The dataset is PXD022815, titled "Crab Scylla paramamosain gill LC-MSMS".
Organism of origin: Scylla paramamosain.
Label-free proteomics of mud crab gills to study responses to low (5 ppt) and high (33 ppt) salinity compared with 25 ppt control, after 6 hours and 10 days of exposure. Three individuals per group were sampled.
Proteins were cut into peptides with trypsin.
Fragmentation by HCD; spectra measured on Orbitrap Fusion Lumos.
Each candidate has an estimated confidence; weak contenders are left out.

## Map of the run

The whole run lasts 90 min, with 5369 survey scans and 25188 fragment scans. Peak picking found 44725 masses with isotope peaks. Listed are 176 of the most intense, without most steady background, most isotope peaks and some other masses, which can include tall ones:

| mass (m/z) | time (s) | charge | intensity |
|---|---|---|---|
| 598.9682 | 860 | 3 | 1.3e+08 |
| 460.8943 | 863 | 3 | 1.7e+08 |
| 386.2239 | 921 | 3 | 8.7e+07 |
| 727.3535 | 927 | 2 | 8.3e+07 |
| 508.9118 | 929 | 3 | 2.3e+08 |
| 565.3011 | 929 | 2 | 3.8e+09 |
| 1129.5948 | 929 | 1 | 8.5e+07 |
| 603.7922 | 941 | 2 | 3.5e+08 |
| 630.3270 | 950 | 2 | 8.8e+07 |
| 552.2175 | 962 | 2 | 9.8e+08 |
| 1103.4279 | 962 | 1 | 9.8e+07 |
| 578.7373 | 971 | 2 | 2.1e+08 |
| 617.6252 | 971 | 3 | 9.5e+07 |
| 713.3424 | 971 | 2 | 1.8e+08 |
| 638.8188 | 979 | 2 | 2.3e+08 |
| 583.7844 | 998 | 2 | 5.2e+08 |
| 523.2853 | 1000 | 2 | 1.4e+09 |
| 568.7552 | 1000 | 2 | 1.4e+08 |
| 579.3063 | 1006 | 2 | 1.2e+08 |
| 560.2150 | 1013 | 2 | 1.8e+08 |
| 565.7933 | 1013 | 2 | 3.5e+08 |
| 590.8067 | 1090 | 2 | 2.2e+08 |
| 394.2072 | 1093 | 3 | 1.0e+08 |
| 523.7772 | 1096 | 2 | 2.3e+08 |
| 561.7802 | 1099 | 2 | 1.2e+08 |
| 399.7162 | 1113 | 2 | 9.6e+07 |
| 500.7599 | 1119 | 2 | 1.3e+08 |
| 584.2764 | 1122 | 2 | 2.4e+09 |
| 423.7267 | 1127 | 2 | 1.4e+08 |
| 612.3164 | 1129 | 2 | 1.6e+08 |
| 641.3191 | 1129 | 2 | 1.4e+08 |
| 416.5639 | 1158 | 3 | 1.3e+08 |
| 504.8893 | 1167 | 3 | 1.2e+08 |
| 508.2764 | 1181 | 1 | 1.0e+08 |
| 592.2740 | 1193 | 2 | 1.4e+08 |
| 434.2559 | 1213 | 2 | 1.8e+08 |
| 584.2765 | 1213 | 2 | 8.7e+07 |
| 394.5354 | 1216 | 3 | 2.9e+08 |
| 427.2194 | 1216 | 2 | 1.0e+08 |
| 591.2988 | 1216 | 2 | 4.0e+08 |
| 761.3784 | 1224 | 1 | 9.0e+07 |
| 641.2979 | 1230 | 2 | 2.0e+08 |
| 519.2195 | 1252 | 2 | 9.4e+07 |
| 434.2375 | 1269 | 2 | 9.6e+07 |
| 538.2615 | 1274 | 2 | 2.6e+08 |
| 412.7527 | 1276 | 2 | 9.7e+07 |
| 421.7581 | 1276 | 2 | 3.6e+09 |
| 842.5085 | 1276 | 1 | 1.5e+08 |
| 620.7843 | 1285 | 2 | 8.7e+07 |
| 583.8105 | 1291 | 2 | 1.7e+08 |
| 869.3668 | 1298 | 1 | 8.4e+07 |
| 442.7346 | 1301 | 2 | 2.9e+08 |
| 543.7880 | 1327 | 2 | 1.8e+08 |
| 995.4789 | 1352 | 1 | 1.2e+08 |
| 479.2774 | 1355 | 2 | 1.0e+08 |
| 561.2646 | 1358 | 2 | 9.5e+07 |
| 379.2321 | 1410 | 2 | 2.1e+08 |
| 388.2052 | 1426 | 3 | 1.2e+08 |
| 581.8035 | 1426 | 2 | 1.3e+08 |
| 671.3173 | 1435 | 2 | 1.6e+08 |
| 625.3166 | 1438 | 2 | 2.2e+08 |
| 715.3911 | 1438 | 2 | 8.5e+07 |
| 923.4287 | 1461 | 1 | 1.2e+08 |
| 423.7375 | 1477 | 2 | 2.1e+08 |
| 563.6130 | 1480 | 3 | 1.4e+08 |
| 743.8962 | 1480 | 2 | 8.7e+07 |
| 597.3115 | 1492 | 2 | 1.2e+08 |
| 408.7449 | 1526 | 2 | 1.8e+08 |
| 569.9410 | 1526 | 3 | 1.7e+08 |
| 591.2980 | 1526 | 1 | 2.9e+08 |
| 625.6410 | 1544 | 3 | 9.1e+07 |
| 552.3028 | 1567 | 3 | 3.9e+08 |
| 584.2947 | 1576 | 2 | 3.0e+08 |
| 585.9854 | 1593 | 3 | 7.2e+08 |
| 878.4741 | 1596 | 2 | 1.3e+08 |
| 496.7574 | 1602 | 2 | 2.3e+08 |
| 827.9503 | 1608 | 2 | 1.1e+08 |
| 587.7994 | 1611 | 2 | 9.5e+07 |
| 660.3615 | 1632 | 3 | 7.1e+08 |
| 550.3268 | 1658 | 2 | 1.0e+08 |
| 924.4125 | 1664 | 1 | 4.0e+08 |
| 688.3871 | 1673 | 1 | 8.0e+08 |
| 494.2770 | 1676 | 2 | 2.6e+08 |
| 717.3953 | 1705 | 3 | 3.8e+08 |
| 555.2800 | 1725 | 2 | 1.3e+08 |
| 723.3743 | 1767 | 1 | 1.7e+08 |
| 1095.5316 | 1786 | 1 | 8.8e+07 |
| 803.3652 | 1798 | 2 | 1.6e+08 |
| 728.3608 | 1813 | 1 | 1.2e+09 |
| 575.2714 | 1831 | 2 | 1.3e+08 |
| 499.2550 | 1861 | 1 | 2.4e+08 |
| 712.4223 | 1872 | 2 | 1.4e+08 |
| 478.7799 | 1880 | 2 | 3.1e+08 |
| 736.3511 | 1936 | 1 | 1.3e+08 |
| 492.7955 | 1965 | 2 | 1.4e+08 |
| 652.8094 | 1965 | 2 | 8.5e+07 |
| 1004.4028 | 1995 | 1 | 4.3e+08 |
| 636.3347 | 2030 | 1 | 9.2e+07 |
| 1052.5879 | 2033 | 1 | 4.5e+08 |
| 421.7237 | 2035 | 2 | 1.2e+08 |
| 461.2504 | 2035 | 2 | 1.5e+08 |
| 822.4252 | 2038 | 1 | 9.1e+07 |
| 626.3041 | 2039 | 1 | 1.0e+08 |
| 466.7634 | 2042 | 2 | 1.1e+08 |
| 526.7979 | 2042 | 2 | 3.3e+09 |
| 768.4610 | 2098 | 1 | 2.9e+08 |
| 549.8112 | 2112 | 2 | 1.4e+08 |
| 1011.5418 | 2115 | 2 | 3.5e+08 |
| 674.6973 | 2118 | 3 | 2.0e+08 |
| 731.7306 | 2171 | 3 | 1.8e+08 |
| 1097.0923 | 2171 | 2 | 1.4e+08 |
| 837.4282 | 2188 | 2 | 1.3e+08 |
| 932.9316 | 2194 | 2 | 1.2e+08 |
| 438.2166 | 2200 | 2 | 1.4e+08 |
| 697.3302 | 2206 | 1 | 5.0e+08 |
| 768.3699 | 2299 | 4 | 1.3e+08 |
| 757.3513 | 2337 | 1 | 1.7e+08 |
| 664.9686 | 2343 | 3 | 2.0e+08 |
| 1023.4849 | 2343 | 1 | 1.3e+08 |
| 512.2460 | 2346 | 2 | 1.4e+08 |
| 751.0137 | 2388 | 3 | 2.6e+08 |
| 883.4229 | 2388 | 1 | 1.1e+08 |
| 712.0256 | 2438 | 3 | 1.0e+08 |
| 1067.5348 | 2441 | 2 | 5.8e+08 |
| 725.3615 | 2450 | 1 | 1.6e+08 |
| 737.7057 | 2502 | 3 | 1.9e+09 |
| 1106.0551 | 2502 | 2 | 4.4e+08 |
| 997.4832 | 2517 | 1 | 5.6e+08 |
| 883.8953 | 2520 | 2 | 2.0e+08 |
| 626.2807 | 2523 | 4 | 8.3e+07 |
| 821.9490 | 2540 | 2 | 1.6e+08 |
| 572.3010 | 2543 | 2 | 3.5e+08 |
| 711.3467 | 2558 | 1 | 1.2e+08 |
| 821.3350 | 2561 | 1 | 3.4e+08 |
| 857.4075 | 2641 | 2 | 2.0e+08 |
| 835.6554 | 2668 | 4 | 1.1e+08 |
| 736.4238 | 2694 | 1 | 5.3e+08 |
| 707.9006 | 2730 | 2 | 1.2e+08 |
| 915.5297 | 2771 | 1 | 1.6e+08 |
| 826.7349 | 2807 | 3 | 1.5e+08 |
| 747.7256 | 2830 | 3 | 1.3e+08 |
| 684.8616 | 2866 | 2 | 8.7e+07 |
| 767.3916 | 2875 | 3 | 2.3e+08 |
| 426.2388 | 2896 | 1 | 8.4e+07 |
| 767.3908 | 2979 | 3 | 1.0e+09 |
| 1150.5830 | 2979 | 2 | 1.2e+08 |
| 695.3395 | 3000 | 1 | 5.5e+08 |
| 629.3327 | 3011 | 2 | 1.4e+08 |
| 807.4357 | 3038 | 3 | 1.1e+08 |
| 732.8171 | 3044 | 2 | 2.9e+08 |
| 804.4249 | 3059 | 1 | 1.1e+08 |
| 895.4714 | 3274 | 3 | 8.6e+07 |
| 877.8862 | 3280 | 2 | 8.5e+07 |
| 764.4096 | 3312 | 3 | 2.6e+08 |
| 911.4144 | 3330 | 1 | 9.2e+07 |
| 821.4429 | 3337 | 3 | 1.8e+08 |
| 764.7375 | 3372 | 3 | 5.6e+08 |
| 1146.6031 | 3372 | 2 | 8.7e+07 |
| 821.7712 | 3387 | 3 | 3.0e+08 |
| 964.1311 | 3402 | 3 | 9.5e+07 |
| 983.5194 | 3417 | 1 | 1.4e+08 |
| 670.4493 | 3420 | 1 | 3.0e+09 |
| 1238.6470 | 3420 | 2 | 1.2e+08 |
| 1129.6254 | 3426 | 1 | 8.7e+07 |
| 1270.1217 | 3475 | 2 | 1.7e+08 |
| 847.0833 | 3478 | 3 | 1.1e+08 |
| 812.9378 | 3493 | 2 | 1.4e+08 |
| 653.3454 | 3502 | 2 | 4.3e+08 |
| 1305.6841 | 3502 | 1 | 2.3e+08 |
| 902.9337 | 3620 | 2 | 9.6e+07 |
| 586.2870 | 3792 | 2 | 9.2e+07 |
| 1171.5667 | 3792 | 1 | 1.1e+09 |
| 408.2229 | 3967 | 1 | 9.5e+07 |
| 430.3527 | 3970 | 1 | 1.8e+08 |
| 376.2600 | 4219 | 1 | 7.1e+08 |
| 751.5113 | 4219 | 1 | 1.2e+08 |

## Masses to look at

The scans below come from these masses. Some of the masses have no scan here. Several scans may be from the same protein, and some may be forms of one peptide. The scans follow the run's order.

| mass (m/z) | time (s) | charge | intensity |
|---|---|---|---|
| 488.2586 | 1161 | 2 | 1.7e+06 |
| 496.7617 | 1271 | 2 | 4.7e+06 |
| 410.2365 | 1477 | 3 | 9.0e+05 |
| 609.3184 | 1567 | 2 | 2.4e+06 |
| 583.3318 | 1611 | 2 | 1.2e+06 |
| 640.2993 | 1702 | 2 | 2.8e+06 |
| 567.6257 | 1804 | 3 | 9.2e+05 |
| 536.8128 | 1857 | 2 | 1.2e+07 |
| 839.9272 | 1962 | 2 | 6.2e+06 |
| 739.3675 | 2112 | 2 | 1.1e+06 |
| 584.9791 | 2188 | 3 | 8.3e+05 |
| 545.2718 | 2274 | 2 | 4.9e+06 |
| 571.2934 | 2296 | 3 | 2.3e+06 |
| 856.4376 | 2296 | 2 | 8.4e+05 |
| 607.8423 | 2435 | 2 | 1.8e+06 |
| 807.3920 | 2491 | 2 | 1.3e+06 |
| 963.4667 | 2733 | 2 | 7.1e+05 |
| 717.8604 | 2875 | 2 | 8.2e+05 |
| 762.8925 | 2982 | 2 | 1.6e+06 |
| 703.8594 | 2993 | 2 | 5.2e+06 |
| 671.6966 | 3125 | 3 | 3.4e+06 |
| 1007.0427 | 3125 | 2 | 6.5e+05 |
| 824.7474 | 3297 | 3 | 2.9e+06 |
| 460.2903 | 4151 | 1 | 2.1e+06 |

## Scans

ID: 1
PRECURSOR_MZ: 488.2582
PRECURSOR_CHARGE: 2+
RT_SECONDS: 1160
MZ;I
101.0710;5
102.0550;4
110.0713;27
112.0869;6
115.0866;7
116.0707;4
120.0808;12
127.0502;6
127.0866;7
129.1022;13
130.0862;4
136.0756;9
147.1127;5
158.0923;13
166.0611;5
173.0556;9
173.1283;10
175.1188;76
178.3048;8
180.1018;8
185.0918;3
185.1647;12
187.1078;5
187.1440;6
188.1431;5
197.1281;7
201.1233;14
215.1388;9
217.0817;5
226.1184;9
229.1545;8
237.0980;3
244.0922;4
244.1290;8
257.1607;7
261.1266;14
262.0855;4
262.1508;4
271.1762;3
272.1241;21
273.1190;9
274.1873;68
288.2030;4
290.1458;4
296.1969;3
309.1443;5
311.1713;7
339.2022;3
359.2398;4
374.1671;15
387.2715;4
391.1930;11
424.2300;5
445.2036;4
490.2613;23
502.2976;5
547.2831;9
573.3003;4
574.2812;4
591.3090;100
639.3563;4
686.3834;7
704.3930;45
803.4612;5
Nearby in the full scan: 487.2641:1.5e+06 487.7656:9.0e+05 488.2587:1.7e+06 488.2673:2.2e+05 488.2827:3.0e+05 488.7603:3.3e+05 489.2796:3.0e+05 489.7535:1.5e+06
Matched peaks:
y1: 175.12
y2: 290.15
y3: 391.19
y4: 490.26
y5: 591.31
y6: 704.39
y7: 803.46
b2: 173.06
b3: 272.12
y1-NH3: 158.09
y2-NH3: 273.12
y3-NH3: 374.17
y5-H2O: 573.30
y5-NH3: 574.28
a3: 244.13
int. TV-CO: 173.13
int. IT-CO: 187.14
int. IT-H2O: 197.13
int. TV: 201.12
int. IT: 215.14
int. TD: 217.08
imm. R-NH3: 112.09
Leading candidate: GDVITVTDR (0.99)
From: Protein E(Sev)2B (O3P69_008092, A0AAW0T046)

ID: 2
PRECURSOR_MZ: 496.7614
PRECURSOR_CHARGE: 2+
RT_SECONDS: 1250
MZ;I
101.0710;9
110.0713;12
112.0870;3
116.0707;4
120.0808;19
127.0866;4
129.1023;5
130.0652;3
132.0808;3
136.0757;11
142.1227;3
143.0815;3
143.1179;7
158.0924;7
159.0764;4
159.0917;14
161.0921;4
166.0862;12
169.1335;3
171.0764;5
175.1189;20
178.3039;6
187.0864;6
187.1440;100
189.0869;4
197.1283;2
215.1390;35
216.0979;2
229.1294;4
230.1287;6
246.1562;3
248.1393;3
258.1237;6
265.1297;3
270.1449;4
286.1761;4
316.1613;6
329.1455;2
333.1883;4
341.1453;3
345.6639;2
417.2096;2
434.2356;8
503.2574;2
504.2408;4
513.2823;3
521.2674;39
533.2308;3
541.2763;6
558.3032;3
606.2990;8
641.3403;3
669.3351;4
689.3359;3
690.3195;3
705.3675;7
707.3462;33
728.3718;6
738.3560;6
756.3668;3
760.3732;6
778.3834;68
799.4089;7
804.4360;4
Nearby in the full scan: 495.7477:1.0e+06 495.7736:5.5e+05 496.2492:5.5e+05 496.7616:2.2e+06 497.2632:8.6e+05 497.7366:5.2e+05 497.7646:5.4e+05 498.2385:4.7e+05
Matched peaks:
y1: 175.12
y2: 246.16
y3: 333.19
y4: 434.24
y5: 521.27
y6: 707.35
y7: 778.38
b2: 215.14
b3: 286.18
y1-NH3: 158.09
y2-NH3: 229.13
y3-NH3: 316.16
y4-NH3: 417.21
y5-H2O: 503.26
y5-NH3: 504.24
y6-H2O: 689.34
y6-NH3: 690.32
y6-NH3^2: 345.66
y7-H2O: 760.37
b2-H2O: 197.13
b5-H2O: 541.28
a2: 187.14
int. SA: 159.08
int. ST-CO: 161.09
int. ST-H2O: 171.08
int. ST: 189.09
int. AW-CO: 230.13
int. AW: 258.12
imm. R-NH3: 112.09
imm. W: 159.09
Leading candidate: TLAWSTSAR (0.99)
From: VWFD domain-containing protein (O3P69_000191, A0AAW0UZE0)

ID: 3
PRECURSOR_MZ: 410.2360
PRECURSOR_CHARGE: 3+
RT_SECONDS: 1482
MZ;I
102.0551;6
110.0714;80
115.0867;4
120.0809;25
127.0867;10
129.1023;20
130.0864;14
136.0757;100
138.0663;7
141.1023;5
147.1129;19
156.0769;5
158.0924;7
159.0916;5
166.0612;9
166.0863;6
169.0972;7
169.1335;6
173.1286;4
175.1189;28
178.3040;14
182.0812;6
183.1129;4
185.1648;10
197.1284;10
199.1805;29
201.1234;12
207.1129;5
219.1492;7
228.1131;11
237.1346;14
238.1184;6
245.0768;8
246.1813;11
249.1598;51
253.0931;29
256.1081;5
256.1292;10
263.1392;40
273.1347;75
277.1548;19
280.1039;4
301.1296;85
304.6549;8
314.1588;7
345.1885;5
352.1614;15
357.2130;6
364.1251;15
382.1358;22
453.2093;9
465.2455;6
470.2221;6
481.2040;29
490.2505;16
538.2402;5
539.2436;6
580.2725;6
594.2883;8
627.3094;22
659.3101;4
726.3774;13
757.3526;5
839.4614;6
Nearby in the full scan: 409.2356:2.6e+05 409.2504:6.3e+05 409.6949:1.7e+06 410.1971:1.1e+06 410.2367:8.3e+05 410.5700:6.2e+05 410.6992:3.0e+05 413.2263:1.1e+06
Matched peaks:
y1: 147.11
y2: 246.18
y4: 490.25
y5: 627.31
y5^2: 314.16
y6: 726.38
y7: 839.46
y1-H2O: 129.10
y1-NH3: 130.09
y3-H2O: 357.21
a2: 199.18
int. VHD: 352.16
int. HDE-H2O: 364.13
int. HDE: 382.14
int. LVHD: 465.25
int. VHDE: 481.20
imm. E: 102.06
imm. H: 110.07
imm. Y: 136.08
Leading candidate: IIYLVHDEVK (0.98)
From: Proteasome subunit alpha type (O3P69_015101, A0AAW0T3A2)

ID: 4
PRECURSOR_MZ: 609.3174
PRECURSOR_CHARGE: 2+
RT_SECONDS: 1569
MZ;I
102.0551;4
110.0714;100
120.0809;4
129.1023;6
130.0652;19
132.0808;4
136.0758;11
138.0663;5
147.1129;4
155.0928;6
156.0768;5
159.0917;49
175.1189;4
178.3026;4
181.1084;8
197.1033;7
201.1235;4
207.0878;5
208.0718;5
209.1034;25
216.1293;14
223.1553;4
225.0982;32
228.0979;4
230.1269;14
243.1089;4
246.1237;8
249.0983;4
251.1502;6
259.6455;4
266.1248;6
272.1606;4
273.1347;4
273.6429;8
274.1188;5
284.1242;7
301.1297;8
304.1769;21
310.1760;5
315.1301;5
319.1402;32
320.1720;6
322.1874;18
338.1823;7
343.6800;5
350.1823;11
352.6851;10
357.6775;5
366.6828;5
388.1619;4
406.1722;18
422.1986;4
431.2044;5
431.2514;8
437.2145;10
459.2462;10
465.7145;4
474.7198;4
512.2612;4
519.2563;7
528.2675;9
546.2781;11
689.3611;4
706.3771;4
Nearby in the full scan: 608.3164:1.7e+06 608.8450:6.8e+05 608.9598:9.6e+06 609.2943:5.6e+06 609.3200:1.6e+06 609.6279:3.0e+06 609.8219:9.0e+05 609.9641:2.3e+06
Matched peaks:
y1: 147.11
y2: 310.18
y6: 706.38
b2: 266.12
b4: 512.26
y1-H2O: 129.10
b2-NH3: 249.10
int. PDA: 284.12
imm. H: 110.07
imm. F: 120.08
imm. Y: 136.08
Leading candidate: HQFVPDALYK (0.90)
From: Proteasome subunit alpha type (O3P69_015101, A0AAW0T3A2)

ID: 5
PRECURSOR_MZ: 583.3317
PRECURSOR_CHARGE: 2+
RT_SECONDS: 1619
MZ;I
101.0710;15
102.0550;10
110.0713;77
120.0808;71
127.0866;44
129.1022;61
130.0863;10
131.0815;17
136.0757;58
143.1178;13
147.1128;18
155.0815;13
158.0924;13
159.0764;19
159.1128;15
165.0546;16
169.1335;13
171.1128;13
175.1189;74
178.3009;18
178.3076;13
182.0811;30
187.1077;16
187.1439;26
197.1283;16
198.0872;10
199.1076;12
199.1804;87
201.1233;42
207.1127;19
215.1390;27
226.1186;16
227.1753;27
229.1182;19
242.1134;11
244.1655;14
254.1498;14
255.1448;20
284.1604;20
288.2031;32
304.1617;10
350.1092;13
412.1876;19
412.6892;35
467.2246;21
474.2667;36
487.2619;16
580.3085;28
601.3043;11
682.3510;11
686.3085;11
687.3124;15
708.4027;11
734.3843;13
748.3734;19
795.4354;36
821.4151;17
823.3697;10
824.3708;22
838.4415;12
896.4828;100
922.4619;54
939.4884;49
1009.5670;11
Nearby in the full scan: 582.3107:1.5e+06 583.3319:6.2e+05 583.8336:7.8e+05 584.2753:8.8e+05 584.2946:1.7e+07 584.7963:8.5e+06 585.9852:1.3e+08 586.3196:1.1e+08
Matched peaks:
y1: 175.12
y2: 304.16
y3: 467.22
y4: 580.31
y6: 838.44
y7: 939.49
b2: 227.18
y1-NH3: 158.09
y5-NH3: 734.38
y6-NH3: 821.42
y7-NH3: 922.46
a2: 199.18
imm. E: 102.06
imm. Y: 136.08
Leading candidate: IITSK(+43.01)LYER (0.55); (+43.01)-IITSKLYER (0.15); something else (0.30)
From: Proteasome subunit alpha type (O3P69_015101, A0AAW0T3A2), if the peptide is right

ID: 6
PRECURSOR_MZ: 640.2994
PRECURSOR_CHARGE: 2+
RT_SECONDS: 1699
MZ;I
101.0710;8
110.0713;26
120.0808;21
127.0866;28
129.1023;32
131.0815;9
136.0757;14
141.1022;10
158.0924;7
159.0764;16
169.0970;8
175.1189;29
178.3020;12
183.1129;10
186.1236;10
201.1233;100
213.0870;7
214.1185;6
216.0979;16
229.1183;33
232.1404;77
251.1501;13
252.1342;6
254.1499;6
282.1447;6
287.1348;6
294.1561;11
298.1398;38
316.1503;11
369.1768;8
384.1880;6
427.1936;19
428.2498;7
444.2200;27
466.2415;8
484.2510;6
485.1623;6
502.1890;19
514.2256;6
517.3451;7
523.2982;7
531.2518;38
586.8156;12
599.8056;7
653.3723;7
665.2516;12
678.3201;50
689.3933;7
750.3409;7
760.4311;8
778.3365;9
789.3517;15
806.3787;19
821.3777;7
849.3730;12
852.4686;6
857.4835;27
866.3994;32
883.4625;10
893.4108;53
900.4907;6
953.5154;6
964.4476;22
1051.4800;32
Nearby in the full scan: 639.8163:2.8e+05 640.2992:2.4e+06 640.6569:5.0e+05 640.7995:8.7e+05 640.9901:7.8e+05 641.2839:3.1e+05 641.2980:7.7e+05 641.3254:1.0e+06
Matched peaks:
y1: 175.12
y2: 232.14
y4: 444.22
y5: 531.25
y6: 678.32
y7: 806.38
y8: 893.41
y9: 964.45
y10: 1051.48
b2: 229.12
b3: 316.15
y1-NH3: 158.09
y4-NH3: 427.19
y5-NH3: 514.23
y7-NH3: 789.35
b3-H2O: 298.14
b4-H2O: 369.18
a2: 201.12
int. SA-CO: 131.08
int. SA: 159.08
int. PD: 213.09
int. SQ: 216.10
int. ASQ: 287.13
imm. Q: 101.07
imm. F: 120.08
Leading candidate: DLSASQFSPDGR (0.99)
From: Proteasome subunit alpha type (O3P69_015101, A0AAW0T3A2)

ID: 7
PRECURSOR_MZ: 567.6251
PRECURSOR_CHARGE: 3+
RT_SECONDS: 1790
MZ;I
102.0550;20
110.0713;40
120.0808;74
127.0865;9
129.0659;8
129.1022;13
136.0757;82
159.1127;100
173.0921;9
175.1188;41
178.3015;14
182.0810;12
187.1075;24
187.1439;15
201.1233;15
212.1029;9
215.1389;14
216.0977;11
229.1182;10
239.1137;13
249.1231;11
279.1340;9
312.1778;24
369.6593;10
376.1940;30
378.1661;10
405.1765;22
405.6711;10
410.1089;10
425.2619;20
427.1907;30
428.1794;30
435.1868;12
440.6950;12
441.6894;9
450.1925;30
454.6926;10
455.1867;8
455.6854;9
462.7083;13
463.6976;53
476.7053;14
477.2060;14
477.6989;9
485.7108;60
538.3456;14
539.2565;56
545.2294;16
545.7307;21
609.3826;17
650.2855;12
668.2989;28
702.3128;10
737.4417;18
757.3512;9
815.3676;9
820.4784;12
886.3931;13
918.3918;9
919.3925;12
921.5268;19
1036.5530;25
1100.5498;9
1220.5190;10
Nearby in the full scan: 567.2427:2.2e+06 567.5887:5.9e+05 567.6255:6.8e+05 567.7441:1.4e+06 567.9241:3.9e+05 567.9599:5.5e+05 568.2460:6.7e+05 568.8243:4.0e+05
Matched peaks:
y1: 175.12
y2: 312.18
y3: 425.26
y4: 538.35
y5: 609.38
y6: 737.44
y9: 1100.55
b2: 187.11
y7-CH4SO: 820.48
y8-CH4SO: 921.53
y9-CH4SO: 1036.55
a2: 159.11
imm. E: 102.06
imm. H: 110.07
Leading candidate: SVEATLDTM(+15.99)QAILHR (0.99)
From: Pyridoxal kinase (O3P69_014383, A0AAW0TE71)

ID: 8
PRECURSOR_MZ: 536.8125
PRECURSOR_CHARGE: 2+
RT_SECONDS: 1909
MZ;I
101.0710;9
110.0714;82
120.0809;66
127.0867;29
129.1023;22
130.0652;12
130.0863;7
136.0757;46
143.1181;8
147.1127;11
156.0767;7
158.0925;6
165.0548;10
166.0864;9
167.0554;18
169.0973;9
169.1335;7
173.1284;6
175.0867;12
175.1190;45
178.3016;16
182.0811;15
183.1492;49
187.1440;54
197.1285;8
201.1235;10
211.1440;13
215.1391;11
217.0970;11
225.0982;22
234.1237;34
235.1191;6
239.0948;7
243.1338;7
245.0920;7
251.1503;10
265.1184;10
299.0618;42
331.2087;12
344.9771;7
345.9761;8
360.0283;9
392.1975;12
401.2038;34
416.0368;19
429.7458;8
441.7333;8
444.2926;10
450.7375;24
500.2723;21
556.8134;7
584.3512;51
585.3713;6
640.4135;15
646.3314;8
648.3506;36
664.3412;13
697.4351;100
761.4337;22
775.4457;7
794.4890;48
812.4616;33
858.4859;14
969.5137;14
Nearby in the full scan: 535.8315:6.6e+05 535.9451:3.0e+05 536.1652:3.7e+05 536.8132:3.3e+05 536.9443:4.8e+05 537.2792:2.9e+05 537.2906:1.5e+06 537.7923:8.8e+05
Matched peaks:
y1: 175.12
y6: 648.35
y7: 761.43
y8: 858.49
y8^2: 429.75
b2: 215.14
y1-NH3: 158.09
y6-CH4SO: 584.35
y7-CH4SO: 697.44
y8-CH4SO: 794.49
b2-H2O: 197.13
a2: 187.14
Leading candidate: TIPLGGM(+15.99)IVR (0.75); something else (0.25)
From: Proteasome subunit beta (O3P69_017839, A0AAW0TIU8), if the peptide is right

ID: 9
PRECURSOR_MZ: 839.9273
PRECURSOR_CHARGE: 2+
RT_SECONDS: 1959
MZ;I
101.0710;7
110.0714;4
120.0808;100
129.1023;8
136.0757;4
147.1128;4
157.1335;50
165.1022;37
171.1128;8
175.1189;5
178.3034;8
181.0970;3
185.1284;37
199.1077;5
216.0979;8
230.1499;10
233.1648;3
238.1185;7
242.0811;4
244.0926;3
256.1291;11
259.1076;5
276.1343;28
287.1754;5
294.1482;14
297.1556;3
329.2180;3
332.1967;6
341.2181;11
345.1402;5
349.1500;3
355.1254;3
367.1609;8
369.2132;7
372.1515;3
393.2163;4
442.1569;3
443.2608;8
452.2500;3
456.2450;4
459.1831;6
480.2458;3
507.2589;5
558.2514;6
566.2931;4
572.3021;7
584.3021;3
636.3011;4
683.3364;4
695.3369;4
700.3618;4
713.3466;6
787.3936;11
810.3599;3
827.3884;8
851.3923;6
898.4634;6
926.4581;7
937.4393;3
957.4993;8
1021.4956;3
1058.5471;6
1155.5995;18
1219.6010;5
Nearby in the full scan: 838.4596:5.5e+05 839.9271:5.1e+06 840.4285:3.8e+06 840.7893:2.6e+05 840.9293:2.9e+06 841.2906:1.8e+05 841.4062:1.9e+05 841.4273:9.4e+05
Matched peaks:
y1: 147.11
y2: 294.15
y3: 393.22
y4: 507.26
y5: 636.30
y7: 851.39
y9: 1021.50
y11: 1219.60
b2: 185.13
b3: 332.20
y1-H2O: 129.10
y2-CH4SO: 230.15
y3-CH4SO: 329.22
y4-CH4SO: 443.26
y5-CH4SO: 572.30
y6-CH4SO: 700.36
y7-CH4SO: 787.39
y9-CH4SO: 957.50
y10-CH4SO: 1058.55
y11-CH4SO: 1155.60
b9-NH3: 898.46
a2: 157.13
int. GL: 171.11
int. PT-H2O: 181.10
int. PT: 199.11
int. SQ: 216.10
int. PTG-H2O: 238.12
int. EN: 244.09
int. PTG: 256.13
int. FQ: 276.13
int. SQE: 345.14
int. PTGL: 369.21
int. QEN: 372.15
int. PTGLS: 456.25
int. SQEN: 459.18
int. PTGLSQ: 584.30
imm. Q: 101.07
imm. F: 120.08
Leading candidate: AIFQPTGLSQENVM(+15.99)K (0.99)
From: VWFD domain-containing protein (O3P69_000191, A0AAW0UZE0)

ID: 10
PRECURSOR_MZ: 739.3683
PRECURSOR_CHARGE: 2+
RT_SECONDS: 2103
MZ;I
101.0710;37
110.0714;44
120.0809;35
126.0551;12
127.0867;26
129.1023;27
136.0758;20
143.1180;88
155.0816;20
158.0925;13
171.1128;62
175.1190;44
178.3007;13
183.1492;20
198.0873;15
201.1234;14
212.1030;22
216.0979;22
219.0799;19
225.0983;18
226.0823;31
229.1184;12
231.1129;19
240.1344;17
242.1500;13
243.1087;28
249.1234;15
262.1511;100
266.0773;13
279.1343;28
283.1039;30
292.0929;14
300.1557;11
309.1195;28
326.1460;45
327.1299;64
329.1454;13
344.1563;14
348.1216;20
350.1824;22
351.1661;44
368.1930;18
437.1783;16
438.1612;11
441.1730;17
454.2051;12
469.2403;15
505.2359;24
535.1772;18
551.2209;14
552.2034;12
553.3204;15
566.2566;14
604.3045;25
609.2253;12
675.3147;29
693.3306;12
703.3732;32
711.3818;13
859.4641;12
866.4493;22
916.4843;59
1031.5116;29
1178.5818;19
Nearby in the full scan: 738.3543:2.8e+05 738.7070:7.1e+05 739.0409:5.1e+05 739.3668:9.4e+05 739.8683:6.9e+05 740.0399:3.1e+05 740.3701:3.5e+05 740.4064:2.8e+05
Matched peaks:
y1: 175.12
y2: 262.15
y5: 505.24
y6: 604.30
y7: 703.37
y9: 859.46
y10: 916.48
y11: 1031.51
y12: 1178.58
b2: 171.11
b3: 300.16
y1-NH3: 158.09
a2: 143.12
int. DGGV: 329.15
imm. F: 120.08
Leading candidate: AVEFDGGVVVGADSR (0.99)
From: Proteasome subunit beta (O3P69_017839, A0AAW0TIU8)

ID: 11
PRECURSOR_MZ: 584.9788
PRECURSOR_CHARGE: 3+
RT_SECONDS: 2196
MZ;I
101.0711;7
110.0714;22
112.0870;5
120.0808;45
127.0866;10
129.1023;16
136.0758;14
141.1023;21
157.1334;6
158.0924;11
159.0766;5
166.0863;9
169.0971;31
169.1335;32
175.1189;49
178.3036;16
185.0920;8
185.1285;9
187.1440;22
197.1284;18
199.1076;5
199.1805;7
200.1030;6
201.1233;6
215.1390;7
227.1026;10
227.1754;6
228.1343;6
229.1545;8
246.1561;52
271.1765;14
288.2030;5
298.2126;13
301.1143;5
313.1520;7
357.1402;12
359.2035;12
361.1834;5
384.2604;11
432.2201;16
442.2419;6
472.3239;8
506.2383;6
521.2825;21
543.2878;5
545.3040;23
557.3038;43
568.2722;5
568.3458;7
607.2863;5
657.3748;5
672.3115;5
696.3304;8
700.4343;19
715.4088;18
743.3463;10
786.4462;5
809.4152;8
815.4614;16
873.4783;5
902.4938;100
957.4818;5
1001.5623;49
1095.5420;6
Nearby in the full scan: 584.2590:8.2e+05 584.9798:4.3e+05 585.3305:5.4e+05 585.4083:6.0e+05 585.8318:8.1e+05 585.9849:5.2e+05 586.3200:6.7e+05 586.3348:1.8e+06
Matched peaks:
y1: 175.12
y2: 246.16
y3: 361.18
y4: 432.22
y5: 545.30
y7: 715.41
y8: 786.45
y9: 873.48
b2: 215.14
b5: 568.27
b7: 696.33
b8: 809.42
b12: 1095.54
y1-NH3: 158.09
b2-H2O: 197.13
a2: 187.14
int. LLA: 298.21
imm. H: 110.07
imm. R-NH3: 112.09
Leading candidate: TIDTHAGLASAGLLADAR (0.99)
From: Proteasome subunit alpha type (O3P69_015101, A0AAW0T3A2)

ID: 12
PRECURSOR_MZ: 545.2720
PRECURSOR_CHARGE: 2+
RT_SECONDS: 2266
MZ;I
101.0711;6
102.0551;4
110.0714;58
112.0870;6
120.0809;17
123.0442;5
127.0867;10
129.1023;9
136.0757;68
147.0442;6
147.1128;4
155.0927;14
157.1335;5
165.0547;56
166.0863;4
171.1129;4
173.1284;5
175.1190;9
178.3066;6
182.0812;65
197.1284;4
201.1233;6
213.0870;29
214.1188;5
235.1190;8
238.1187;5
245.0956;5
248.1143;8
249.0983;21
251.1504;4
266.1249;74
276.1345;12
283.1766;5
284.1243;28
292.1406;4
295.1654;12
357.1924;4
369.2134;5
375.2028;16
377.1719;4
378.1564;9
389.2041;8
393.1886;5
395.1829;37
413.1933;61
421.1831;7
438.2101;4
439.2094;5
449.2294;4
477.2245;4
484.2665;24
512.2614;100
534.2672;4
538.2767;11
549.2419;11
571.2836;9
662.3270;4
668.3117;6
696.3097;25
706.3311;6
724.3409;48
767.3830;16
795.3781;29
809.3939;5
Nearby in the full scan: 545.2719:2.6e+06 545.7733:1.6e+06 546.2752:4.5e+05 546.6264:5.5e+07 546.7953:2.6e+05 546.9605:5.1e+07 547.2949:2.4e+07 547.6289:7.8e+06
Relative to scan 4, the neutral mass is about 128.09 Da lighter. The peaks in common include scan 4's b2 and b4. Moved by the same mass: scan 4's y2 to 182.08 (y1 here).
Matched peaks:
y1: 182.08
y2: 295.17
b2: 266.12
b3: 413.19
b4: 512.26
b6: 724.34
b7: 795.38
b2-H2O: 248.11
b2-NH3: 249.10
b3-H2O: 395.18
b6-H2O: 706.33
a4: 484.27
a7: 767.38
int. VP: 197.13
int. PD: 213.09
int. QF: 276.13
int. PDA: 284.12
int. QFV: 375.20
imm. Q: 101.07
imm. H: 110.07
imm. F: 120.08
imm. Y: 136.08
Leading candidate: HQFVPDALY (0.99)
From: Proteasome subunit alpha type (O3P69_015101, A0AAW0T3A2)

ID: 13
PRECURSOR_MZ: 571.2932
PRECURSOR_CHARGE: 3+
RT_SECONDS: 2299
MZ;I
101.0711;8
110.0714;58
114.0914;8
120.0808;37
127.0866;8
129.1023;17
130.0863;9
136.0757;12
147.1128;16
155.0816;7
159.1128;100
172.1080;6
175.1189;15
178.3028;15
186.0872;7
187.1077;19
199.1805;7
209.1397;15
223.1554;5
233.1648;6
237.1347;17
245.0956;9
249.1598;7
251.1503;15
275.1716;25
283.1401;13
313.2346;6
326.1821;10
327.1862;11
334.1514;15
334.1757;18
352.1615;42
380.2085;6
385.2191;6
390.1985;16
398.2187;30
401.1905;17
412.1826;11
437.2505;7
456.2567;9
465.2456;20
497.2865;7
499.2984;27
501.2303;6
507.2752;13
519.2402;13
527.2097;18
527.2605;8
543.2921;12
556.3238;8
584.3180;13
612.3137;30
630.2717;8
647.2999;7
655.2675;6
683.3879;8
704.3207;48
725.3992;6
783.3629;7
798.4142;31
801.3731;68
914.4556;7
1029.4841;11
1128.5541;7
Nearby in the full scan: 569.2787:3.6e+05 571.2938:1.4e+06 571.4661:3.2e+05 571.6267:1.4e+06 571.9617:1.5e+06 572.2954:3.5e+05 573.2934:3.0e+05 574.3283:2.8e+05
Matched peaks:
y1: 147.11
y3: 275.17
y4: 390.20
y5: 519.24
y6: 647.30
y7: 704.32
y8: 801.37
y8^2: 401.19
y9: 914.46
y10: 1029.48
y11: 1128.55
b2: 187.11
b3: 334.18
b5: 584.32
b6: 683.39
b7: 798.41
b8^2: 456.26
y1-H2O: 129.10
y1-NH3: 130.09
y5-H2O: 501.23
y6-NH3: 630.27
y8-H2O: 783.36
a2: 159.11
a5: 556.32
int. PG-CO: 127.09
int. PG: 155.08
int. GQ: 186.09
int. HV-CO: 209.14
int. IH-CO: 223.16
int. HV: 237.13
int. IH: 251.15
int. PGQ: 283.14
int. HVD: 352.16
int. FIH: 398.22
int. PGQE: 412.18
int. IHVD: 465.25
int. VFIH: 497.29
int. PGQED: 527.21
imm. Q: 101.07
imm. H: 110.07
imm. F: 120.08
Leading candidate: SVFIHVDIPGQEDGAK (0.99)
From: N-myc downstream regulated (O3P69_004730, A0AAW0UAY8)

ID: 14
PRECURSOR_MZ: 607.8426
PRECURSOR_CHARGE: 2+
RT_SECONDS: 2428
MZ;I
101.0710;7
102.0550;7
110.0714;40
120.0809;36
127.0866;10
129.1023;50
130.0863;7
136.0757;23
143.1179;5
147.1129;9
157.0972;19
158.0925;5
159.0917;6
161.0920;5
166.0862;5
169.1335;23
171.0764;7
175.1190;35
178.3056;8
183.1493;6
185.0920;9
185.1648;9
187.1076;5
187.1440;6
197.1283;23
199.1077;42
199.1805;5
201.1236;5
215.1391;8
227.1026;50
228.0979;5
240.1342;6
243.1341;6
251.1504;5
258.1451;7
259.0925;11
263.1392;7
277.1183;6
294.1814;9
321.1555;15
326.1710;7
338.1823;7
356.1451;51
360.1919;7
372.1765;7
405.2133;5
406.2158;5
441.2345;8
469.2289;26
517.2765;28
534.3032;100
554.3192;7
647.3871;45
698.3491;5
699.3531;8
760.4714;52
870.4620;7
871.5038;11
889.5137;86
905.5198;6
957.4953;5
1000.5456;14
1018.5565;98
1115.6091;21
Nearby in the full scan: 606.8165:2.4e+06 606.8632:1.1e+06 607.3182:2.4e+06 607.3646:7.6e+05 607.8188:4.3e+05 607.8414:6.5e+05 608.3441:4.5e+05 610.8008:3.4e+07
Matched peaks:
y1: 175.12
y2: 338.18
y4: 534.30
y5: 647.39
y6: 760.47
y7: 889.51
y8: 1018.56
y9: 1115.61
b2: 197.13
b3: 326.17
y1-NH3: 158.09
y2-NH3: 321.16
y4-NH3: 517.28
y7-H2O: 871.50
y8-H2O: 1000.55
a2: 169.13
int. PE-CO: 199.11
int. EL-CO: 215.14
int. PE: 227.10
int. EL: 243.13
int. EE: 259.09
int. VY: 263.14
int. PEE: 356.15
int. PVY: 360.19
int. EEL: 372.18
int. PEEL: 469.23
imm. E: 102.06
imm. Y: 136.08
Leading candidate: VPEELLPVYR (0.99)
From: Pyridoxal kinase (O3P69_014383, A0AAW0TE71)

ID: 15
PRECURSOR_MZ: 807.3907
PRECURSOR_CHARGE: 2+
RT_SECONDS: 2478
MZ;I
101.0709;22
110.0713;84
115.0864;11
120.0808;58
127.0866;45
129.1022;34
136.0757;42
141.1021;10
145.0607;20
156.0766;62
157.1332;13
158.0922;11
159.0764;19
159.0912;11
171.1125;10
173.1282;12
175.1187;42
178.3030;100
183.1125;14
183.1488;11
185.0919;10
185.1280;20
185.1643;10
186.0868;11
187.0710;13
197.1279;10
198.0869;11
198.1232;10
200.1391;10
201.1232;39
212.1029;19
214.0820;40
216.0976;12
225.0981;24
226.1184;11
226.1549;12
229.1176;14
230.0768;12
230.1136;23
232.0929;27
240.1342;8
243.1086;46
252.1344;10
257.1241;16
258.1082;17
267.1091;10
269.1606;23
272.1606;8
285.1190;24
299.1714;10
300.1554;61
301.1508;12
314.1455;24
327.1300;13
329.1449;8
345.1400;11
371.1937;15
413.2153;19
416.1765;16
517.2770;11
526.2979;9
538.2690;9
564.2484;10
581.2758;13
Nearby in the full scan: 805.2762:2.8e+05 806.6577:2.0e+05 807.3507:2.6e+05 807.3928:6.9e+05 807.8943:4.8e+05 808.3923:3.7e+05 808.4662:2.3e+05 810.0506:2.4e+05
Matched peaks:
y1: 156.08
y2: 243.11
y3: 314.15
y4: 413.22
y5: 526.30
b2: 145.06
b3: 232.09
y2-H2O: 225.10
b3-H2O: 214.08
b4-H2O: 285.12
int. GSA-H2O: 198.09
int. SAA-H2O: 212.10
int. GSA: 216.10
int. SAA: 230.11
int. AAD: 258.11
int. IAD: 300.16
int. TQA: 301.15
int. DTQ-H2O: 327.13
int. DTQ: 345.14
int. AIAD: 371.19
int. ADTQ: 416.18
imm. Q: 101.07
imm. H: 110.07
Leading candidate: SGSAADTQAIADIVASH (0.80); something else (0.20)
From: Proteasome subunit beta (O3P69_017839, A0AAW0TIU8), if the peptide is right

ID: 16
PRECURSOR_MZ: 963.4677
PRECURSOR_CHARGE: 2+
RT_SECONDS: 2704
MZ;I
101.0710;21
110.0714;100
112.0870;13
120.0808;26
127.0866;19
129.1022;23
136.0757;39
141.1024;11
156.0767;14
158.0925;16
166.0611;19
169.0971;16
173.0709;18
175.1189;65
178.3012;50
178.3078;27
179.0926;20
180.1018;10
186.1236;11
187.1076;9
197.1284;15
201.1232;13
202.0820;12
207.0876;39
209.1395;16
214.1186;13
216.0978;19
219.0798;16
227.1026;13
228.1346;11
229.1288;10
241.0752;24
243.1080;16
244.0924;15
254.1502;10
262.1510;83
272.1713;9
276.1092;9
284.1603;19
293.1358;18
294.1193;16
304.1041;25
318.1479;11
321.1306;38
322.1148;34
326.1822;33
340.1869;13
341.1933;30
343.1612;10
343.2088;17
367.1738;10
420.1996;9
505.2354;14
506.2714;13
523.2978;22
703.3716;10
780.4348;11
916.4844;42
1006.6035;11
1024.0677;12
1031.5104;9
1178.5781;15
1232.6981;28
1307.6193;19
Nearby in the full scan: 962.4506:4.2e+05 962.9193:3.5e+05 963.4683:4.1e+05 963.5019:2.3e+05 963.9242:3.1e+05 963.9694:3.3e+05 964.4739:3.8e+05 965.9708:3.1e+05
Compared with scan 10, this peptide measures about 448.20 Da heavier. Shared peaks include that scan's y1, y2, y5, y7, y10, y11 and y12.
Matched peaks:
y1: 175.12
y2: 262.15
y5: 505.24
y7: 703.37
y10: 916.48
y11: 1031.51
y12: 1178.58
y13: 1307.62
y1-NH3: 158.09
b3-H2O: 284.16
int. GGV: 214.12
int. VGA: 228.13
int. GAD: 244.09
int. M(+15.99)AV: 318.15
int. VGAD: 343.16
imm. R-NH3: 112.09
imm. F: 120.08
Leading candidate: TSIM(+15.99)AVEFDGGVVVGADSR (0.90)
From: Proteasome subunit beta (O3P69_017839, A0AAW0TIU8)

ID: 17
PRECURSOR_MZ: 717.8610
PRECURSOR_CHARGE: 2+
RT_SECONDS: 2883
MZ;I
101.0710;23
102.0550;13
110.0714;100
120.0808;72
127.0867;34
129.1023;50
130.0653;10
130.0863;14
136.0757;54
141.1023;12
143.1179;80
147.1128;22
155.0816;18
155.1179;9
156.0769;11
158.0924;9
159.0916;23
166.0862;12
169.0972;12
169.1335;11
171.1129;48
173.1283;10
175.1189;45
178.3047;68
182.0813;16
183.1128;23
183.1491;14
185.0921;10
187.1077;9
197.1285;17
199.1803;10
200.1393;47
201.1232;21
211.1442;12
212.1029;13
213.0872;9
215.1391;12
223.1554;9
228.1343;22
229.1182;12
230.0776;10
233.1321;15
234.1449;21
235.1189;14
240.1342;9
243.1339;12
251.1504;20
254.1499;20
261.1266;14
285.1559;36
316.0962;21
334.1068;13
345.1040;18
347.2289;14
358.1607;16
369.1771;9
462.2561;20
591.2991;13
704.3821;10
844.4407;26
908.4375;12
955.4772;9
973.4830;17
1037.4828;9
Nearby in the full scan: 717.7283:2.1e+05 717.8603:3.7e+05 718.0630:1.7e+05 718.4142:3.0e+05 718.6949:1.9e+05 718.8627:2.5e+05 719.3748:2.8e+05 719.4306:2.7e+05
Matched peaks:
y1: 147.11
y2: 234.14
y3: 347.23
y4: 462.26
y5: 591.30
y6: 704.38
y8: 908.44
y9: 1037.48
b2: 171.11
b3: 285.16
y1-H2O: 129.10
y1-NH3: 130.09
y8-CH4SO: 844.44
y9-CH4SO: 973.48
a2: 143.12
int. EGM(+15.99)-H2O: 316.10
int. EGM(+15.99): 334.11
int. LED: 358.16
imm. E: 102.06
Leading candidate: GLNIEGM(+15.99)LEDLSK (0.99)
From: Aspartate aminotransferase (O3P69_008632, A0AAW0SMC7)

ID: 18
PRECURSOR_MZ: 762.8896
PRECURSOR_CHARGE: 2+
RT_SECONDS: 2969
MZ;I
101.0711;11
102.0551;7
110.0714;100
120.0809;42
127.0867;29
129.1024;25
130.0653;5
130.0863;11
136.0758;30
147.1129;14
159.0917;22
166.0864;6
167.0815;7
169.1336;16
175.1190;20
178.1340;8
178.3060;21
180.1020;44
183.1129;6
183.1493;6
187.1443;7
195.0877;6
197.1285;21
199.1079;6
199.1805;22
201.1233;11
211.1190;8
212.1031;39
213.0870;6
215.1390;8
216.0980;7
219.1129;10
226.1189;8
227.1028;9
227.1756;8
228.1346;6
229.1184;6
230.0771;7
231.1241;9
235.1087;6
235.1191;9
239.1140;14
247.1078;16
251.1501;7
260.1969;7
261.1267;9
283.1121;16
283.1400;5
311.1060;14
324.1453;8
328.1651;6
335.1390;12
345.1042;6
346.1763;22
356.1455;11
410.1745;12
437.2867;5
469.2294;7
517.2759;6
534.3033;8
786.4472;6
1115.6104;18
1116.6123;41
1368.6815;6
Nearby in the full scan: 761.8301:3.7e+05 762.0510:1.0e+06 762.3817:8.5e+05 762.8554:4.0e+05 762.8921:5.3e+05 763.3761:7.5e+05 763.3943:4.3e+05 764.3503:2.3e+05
Against scan 14, this peptide measures about 310.09 Da heavier. Recurring here: scan 14's y1, y4 and y9.
Matched peaks:
y1: 175.12
y4: 534.30
y9: 1115.61
b2: 311.11
b3: 410.17
y4-NH3: 517.28
b2-CH4SO: 247.11
b3-CH4SO: 346.18
a2: 283.11
imm. E: 102.06
imm. Y: 136.08
Leading candidate: M(+15.99)YVPEELLPVYR (0.90)
From: Pyridoxal kinase (O3P69_014383, A0AAW0TE71)

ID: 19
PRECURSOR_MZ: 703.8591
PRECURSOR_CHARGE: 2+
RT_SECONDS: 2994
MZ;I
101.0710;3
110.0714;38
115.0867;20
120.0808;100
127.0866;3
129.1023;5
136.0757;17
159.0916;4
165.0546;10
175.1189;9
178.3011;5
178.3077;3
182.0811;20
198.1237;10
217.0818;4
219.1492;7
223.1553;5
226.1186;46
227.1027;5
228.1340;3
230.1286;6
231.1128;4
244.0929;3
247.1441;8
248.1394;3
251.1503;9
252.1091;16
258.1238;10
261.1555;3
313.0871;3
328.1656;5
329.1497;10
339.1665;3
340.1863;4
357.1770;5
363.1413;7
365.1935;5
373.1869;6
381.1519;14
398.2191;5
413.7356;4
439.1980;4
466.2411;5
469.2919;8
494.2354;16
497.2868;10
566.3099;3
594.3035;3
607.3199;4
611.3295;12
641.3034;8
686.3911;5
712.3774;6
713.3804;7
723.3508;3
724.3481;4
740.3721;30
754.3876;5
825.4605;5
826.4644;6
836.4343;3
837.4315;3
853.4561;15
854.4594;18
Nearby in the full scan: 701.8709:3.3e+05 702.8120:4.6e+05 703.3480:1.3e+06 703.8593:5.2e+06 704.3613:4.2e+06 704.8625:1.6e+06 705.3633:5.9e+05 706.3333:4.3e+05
Matched peaks:
y1: 182.08
y2: 329.15
b2: 247.14
b4: 497.29
b5: 611.33
b6: 740.37
b7: 853.46
y3-H2O: 439.20
b5-NH3: 594.30
b6-NH3: 723.35
b7-NH3: 836.43
a2: 219.15
a4: 469.29
a6: 712.38
a7: 825.46
int. PQ-CO: 198.12
int. LH-CO: 223.16
int. PQ: 226.12
int. NE: 244.09
int. LH: 251.15
int. HN: 252.11
int. NEL-H2O: 339.17
int. ELP: 340.19
int. NEL: 357.18
int. HNE-H2O: 363.14
int. LHN: 365.19
int. PQF: 373.19
int. HNE: 381.15
int. FLH: 398.22
int. LHNE: 494.24
imm. Q: 101.07
imm. H: 110.07
imm. F: 120.08
imm. Y: 136.08
Leading candidate: VFLHNELPQFY (0.99)
From: Proteasome subunit beta (O3P69_017839, A0AAW0TIU8)

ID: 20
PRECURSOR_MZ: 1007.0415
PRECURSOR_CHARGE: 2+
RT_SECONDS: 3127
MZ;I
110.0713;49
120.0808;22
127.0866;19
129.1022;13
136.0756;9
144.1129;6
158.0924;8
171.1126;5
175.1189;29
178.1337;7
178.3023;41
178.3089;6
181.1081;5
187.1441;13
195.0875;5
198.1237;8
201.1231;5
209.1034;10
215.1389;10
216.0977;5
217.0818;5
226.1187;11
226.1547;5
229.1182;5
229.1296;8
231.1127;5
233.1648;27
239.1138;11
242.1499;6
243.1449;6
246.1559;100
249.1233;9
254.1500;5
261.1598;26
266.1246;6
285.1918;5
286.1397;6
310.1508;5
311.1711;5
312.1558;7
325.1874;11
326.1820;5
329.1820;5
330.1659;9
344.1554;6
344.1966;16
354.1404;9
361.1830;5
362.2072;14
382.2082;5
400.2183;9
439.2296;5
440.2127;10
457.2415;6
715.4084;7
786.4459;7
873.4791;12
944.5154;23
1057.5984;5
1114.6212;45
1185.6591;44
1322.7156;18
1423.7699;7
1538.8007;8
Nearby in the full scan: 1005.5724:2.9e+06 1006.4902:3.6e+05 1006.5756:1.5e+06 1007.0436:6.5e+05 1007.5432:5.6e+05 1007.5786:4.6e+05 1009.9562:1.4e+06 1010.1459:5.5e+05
Compared with scan 11, the neutral mass is about 260.15 Da heavier. The peaks in common include scan 11's y1, y2, y3, y7, y8 and y9.
Matched peaks:
y1: 175.12
y2: 246.16
y3: 361.18
y7: 715.41
y8: 786.45
y9: 873.48
y10: 944.52
y11: 1057.60
y12: 1114.62
y13: 1185.66
y14: 1322.72
y15: 1423.77
y16: 1538.80
b2: 261.16
b3: 362.21
y1-NH3: 158.09
y2-NH3: 229.13
y3-NH3: 344.16
b3-H2O: 344.20
a2: 233.16
int. GL: 171.11
int. HA-CO: 181.11
int. TI-CO: 187.14
int. ID-CO: 201.12
int. HA: 209.10
int. TI: 215.14
int. SAG: 216.10
int. DT: 217.08
int. ID: 229.12
int. FT-H2O: 231.11
int. TH: 239.11
int. AGL: 242.15
int. FT: 249.12
int. HAG: 266.12
int. THA: 310.15
int. TID-H2O: 312.16
int. GLAS: 329.18
int. TID: 330.17
int. DTH: 354.14
imm. H: 110.07
imm. F: 120.08
Leading candidate: IFTIDTHAGLASAGLLADAR (0.99)
From: Proteasome subunit alpha type (O3P69_015101, A0AAW0T3A2)

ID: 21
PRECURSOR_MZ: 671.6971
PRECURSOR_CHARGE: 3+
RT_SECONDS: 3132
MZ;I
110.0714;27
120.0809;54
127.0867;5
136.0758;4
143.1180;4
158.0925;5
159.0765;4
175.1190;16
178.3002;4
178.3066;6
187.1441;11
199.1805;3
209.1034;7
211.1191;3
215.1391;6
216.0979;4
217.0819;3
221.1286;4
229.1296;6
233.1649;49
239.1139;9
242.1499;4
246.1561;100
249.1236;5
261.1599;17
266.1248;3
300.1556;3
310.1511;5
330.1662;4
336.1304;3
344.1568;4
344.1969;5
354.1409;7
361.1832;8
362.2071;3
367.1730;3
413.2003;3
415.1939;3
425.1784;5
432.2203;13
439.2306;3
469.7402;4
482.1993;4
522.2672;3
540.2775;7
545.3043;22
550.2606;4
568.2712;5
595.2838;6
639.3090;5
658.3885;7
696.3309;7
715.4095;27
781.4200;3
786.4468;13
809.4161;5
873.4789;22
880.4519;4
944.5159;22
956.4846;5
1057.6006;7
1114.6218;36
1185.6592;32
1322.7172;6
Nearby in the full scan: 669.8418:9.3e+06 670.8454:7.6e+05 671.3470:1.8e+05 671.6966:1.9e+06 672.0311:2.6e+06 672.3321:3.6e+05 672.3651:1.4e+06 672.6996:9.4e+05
The same neutral mass as scan 20, in a different charge state and at about the same time. Shared peaks include scan 20's y7, y8, y9, y10, y11, y12, y13 and y14.
Matched peaks:
y1: 175.12
y2: 246.16
y3: 361.18
y4: 432.22
y5: 545.30
y6: 658.39
y7: 715.41
y8: 786.45
y9: 873.48
y10: 944.52
y11: 1057.60
y12: 1114.62
y13: 1185.66
y14: 1322.72
b2: 261.16
b3: 362.21
b9: 956.48
y1-NH3: 158.09
y2-NH3: 229.13
y3-NH3: 344.16
y4-NH3: 415.19
b3-H2O: 344.20
b9-H2O^2: 469.74
a2: 233.16
int. AS: 159.08
int. TI-CO: 187.14
int. HA: 209.10
int. TH-CO: 211.12
int. TI: 215.14
int. SAG: 216.10
int. DT: 217.08
int. FT-CO: 221.13
int. TH: 239.11
int. AGL: 242.15
int. FT: 249.12
int. HAG: 266.12
int. LAD: 300.16
int. THA: 310.15
int. TID: 330.17
int. DTH-H2O: 336.13
int. DTH: 354.14
int. THAG: 367.17
int. DTHA: 425.18
imm. H: 110.07
imm. F: 120.08
Leading candidate: IFTIDTHAGLASAGLLADAR (0.99)
From: Proteasome subunit alpha type (O3P69_015101, A0AAW0T3A2)

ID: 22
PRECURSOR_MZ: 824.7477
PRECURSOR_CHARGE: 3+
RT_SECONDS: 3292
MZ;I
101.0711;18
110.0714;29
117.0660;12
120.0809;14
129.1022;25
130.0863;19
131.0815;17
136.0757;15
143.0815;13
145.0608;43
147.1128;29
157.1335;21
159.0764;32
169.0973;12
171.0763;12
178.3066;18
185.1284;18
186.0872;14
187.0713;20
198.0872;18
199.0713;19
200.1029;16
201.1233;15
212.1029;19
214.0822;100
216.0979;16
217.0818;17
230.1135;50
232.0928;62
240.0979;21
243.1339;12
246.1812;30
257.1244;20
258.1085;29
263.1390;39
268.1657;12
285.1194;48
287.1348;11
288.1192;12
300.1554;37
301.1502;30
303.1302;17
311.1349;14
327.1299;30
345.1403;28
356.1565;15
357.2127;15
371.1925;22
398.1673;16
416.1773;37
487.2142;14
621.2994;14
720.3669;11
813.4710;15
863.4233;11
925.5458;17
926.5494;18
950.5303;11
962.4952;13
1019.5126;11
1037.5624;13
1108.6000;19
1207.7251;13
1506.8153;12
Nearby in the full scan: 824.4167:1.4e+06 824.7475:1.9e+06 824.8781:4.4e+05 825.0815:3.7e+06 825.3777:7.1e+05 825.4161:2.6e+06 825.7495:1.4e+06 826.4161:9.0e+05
Matched peaks:
y1: 147.11
y2: 246.18
b2: 145.06
b3: 232.09
b4: 303.13
y1-H2O: 129.10
y1-NH3: 130.09
y3-H2O: 357.21
y7-CH4SO: 813.47
y8-CH4SO: 950.53
y9-CH4SO: 1037.56
y10-CH4SO: 1108.60
y14-CH4SO: 1506.82
b3-H2O: 214.08
b4-H2O: 285.12
b5-H2O: 356.16
a2: 117.07
int. GSA-H2O: 198.09
int. SAA-H2O: 212.10
int. GSA: 216.10
int. SAA: 230.11
int. AAD: 258.11
int. GSAA: 287.13
int. ADT: 288.12
int. IAD: 300.16
int. TQA: 301.15
int. DTQ-H2O: 327.13
int. DTQ: 345.14
int. AIAD: 371.19
int. ADTQ: 416.18
imm. Q: 101.07
imm. H: 110.07
Leading candidate: SGSAADTQAIADIVASHM(+15.99)ELLEVK (0.60); something else (0.40)
From: Proteasome subunit beta (O3P69_017839, A0AAW0TIU8), if the peptide is right

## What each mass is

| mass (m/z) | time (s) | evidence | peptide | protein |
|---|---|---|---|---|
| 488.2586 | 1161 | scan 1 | GDVITVTDR | Protein E(Sev)2B (A0AAW0T046) |
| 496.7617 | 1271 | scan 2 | TLAWSTSAR | VWFD domain-containing protein (A0AAW0UZE0) |
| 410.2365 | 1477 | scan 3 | IIYLVHDEVK | Proteasome subunit alpha type (A0AAW0T3A2) |
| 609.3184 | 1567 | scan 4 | HQFVPDALYK | Proteasome subunit alpha type (A0AAW0T3A2) |
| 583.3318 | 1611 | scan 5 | IITSK(+43.01)LYER (uncertain) | Proteasome subunit alpha type (A0AAW0T3A2), if the peptide is right |
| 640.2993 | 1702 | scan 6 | DLSASQFSPDGR | Proteasome subunit alpha type (A0AAW0T3A2) |
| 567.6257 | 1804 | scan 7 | SVEATLDTM(+15.99)QAILHR | Pyridoxal kinase (A0AAW0TE71) |
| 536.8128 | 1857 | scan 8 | TIPLGGM(+15.99)IVR (uncertain) | Proteasome subunit beta (A0AAW0TIU8), if the peptide is right |
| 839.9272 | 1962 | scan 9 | AIFQPTGLSQENVM(+15.99)K | VWFD domain-containing protein (A0AAW0UZE0) |
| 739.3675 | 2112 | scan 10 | AVEFDGGVVVGADSR | Proteasome subunit beta (A0AAW0TIU8) |
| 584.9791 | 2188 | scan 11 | TIDTHAGLASAGLLADAR | Proteasome subunit alpha type (A0AAW0T3A2) |
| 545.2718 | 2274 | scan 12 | HQFVPDALY | Proteasome subunit alpha type (A0AAW0T3A2) |
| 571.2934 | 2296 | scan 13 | SVFIHVDIPGQEDGAK | N-myc downstream regulated (A0AAW0UAY8) |
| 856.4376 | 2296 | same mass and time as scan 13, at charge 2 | SVFIHVDIPGQEDGAK | N-myc downstream regulated (A0AAW0UAY8) |
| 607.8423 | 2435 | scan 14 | VPEELLPVYR | Pyridoxal kinase (A0AAW0TE71) |
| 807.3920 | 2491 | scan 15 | SGSAADTQAIADIVASH (uncertain) | Proteasome subunit beta (A0AAW0TIU8), if the peptide is right |
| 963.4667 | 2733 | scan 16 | TSIM(+15.99)AVEFDGGVVVGADSR | Proteasome subunit beta (A0AAW0TIU8) |
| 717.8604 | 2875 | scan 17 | GLNIEGM(+15.99)LEDLSK | Aspartate aminotransferase (A0AAW0SMC7) |
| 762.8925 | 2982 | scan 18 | M(+15.99)YVPEELLPVYR | Pyridoxal kinase (A0AAW0TE71) |
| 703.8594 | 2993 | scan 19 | VFLHNELPQFY | Proteasome subunit beta (A0AAW0TIU8) |
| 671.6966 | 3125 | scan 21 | IFTIDTHAGLASAGLLADAR | Proteasome subunit alpha type (A0AAW0T3A2) |
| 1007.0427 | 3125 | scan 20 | IFTIDTHAGLASAGLLADAR | Proteasome subunit alpha type (A0AAW0T3A2) |
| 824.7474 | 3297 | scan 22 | SGSAADTQAIADIVASHM(+15.99)ELLEVK (uncertain) | Proteasome subunit beta (A0AAW0TIU8), if the peptide is right |
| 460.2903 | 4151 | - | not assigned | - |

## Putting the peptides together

- Scans 2 and 9: 2 peptides of VWFD domain-containing protein (O3P69_000191, A0AAW0UZE0). These scans cover residues 332-340 and 365-379 of its 458 residues.
- Scans 3, 4, 6, 11, 12, 20 and 21: 6 peptides of Proteasome subunit alpha type (O3P69_015101, A0AAW0T3A2). These scans cover residues 9-20, 67-86, 196-205 and 224-233 of its 254 residues. Scan 5 may belong here too.
- Scans 7, 14 and 18: 3 peptides of Pyridoxal kinase (O3P69_014383, A0AAW0TE71). These scans cover residues 124-135 and 245-259 of its 304 residues.
- Scans 10, 16 and 19: 3 peptides of Proteasome subunit beta (O3P69_017839, A0AAW0TIU8). These scans cover residues 34-52 and 221-231 of its 233 residues. Scans 8, 15 and 22 may belong here too.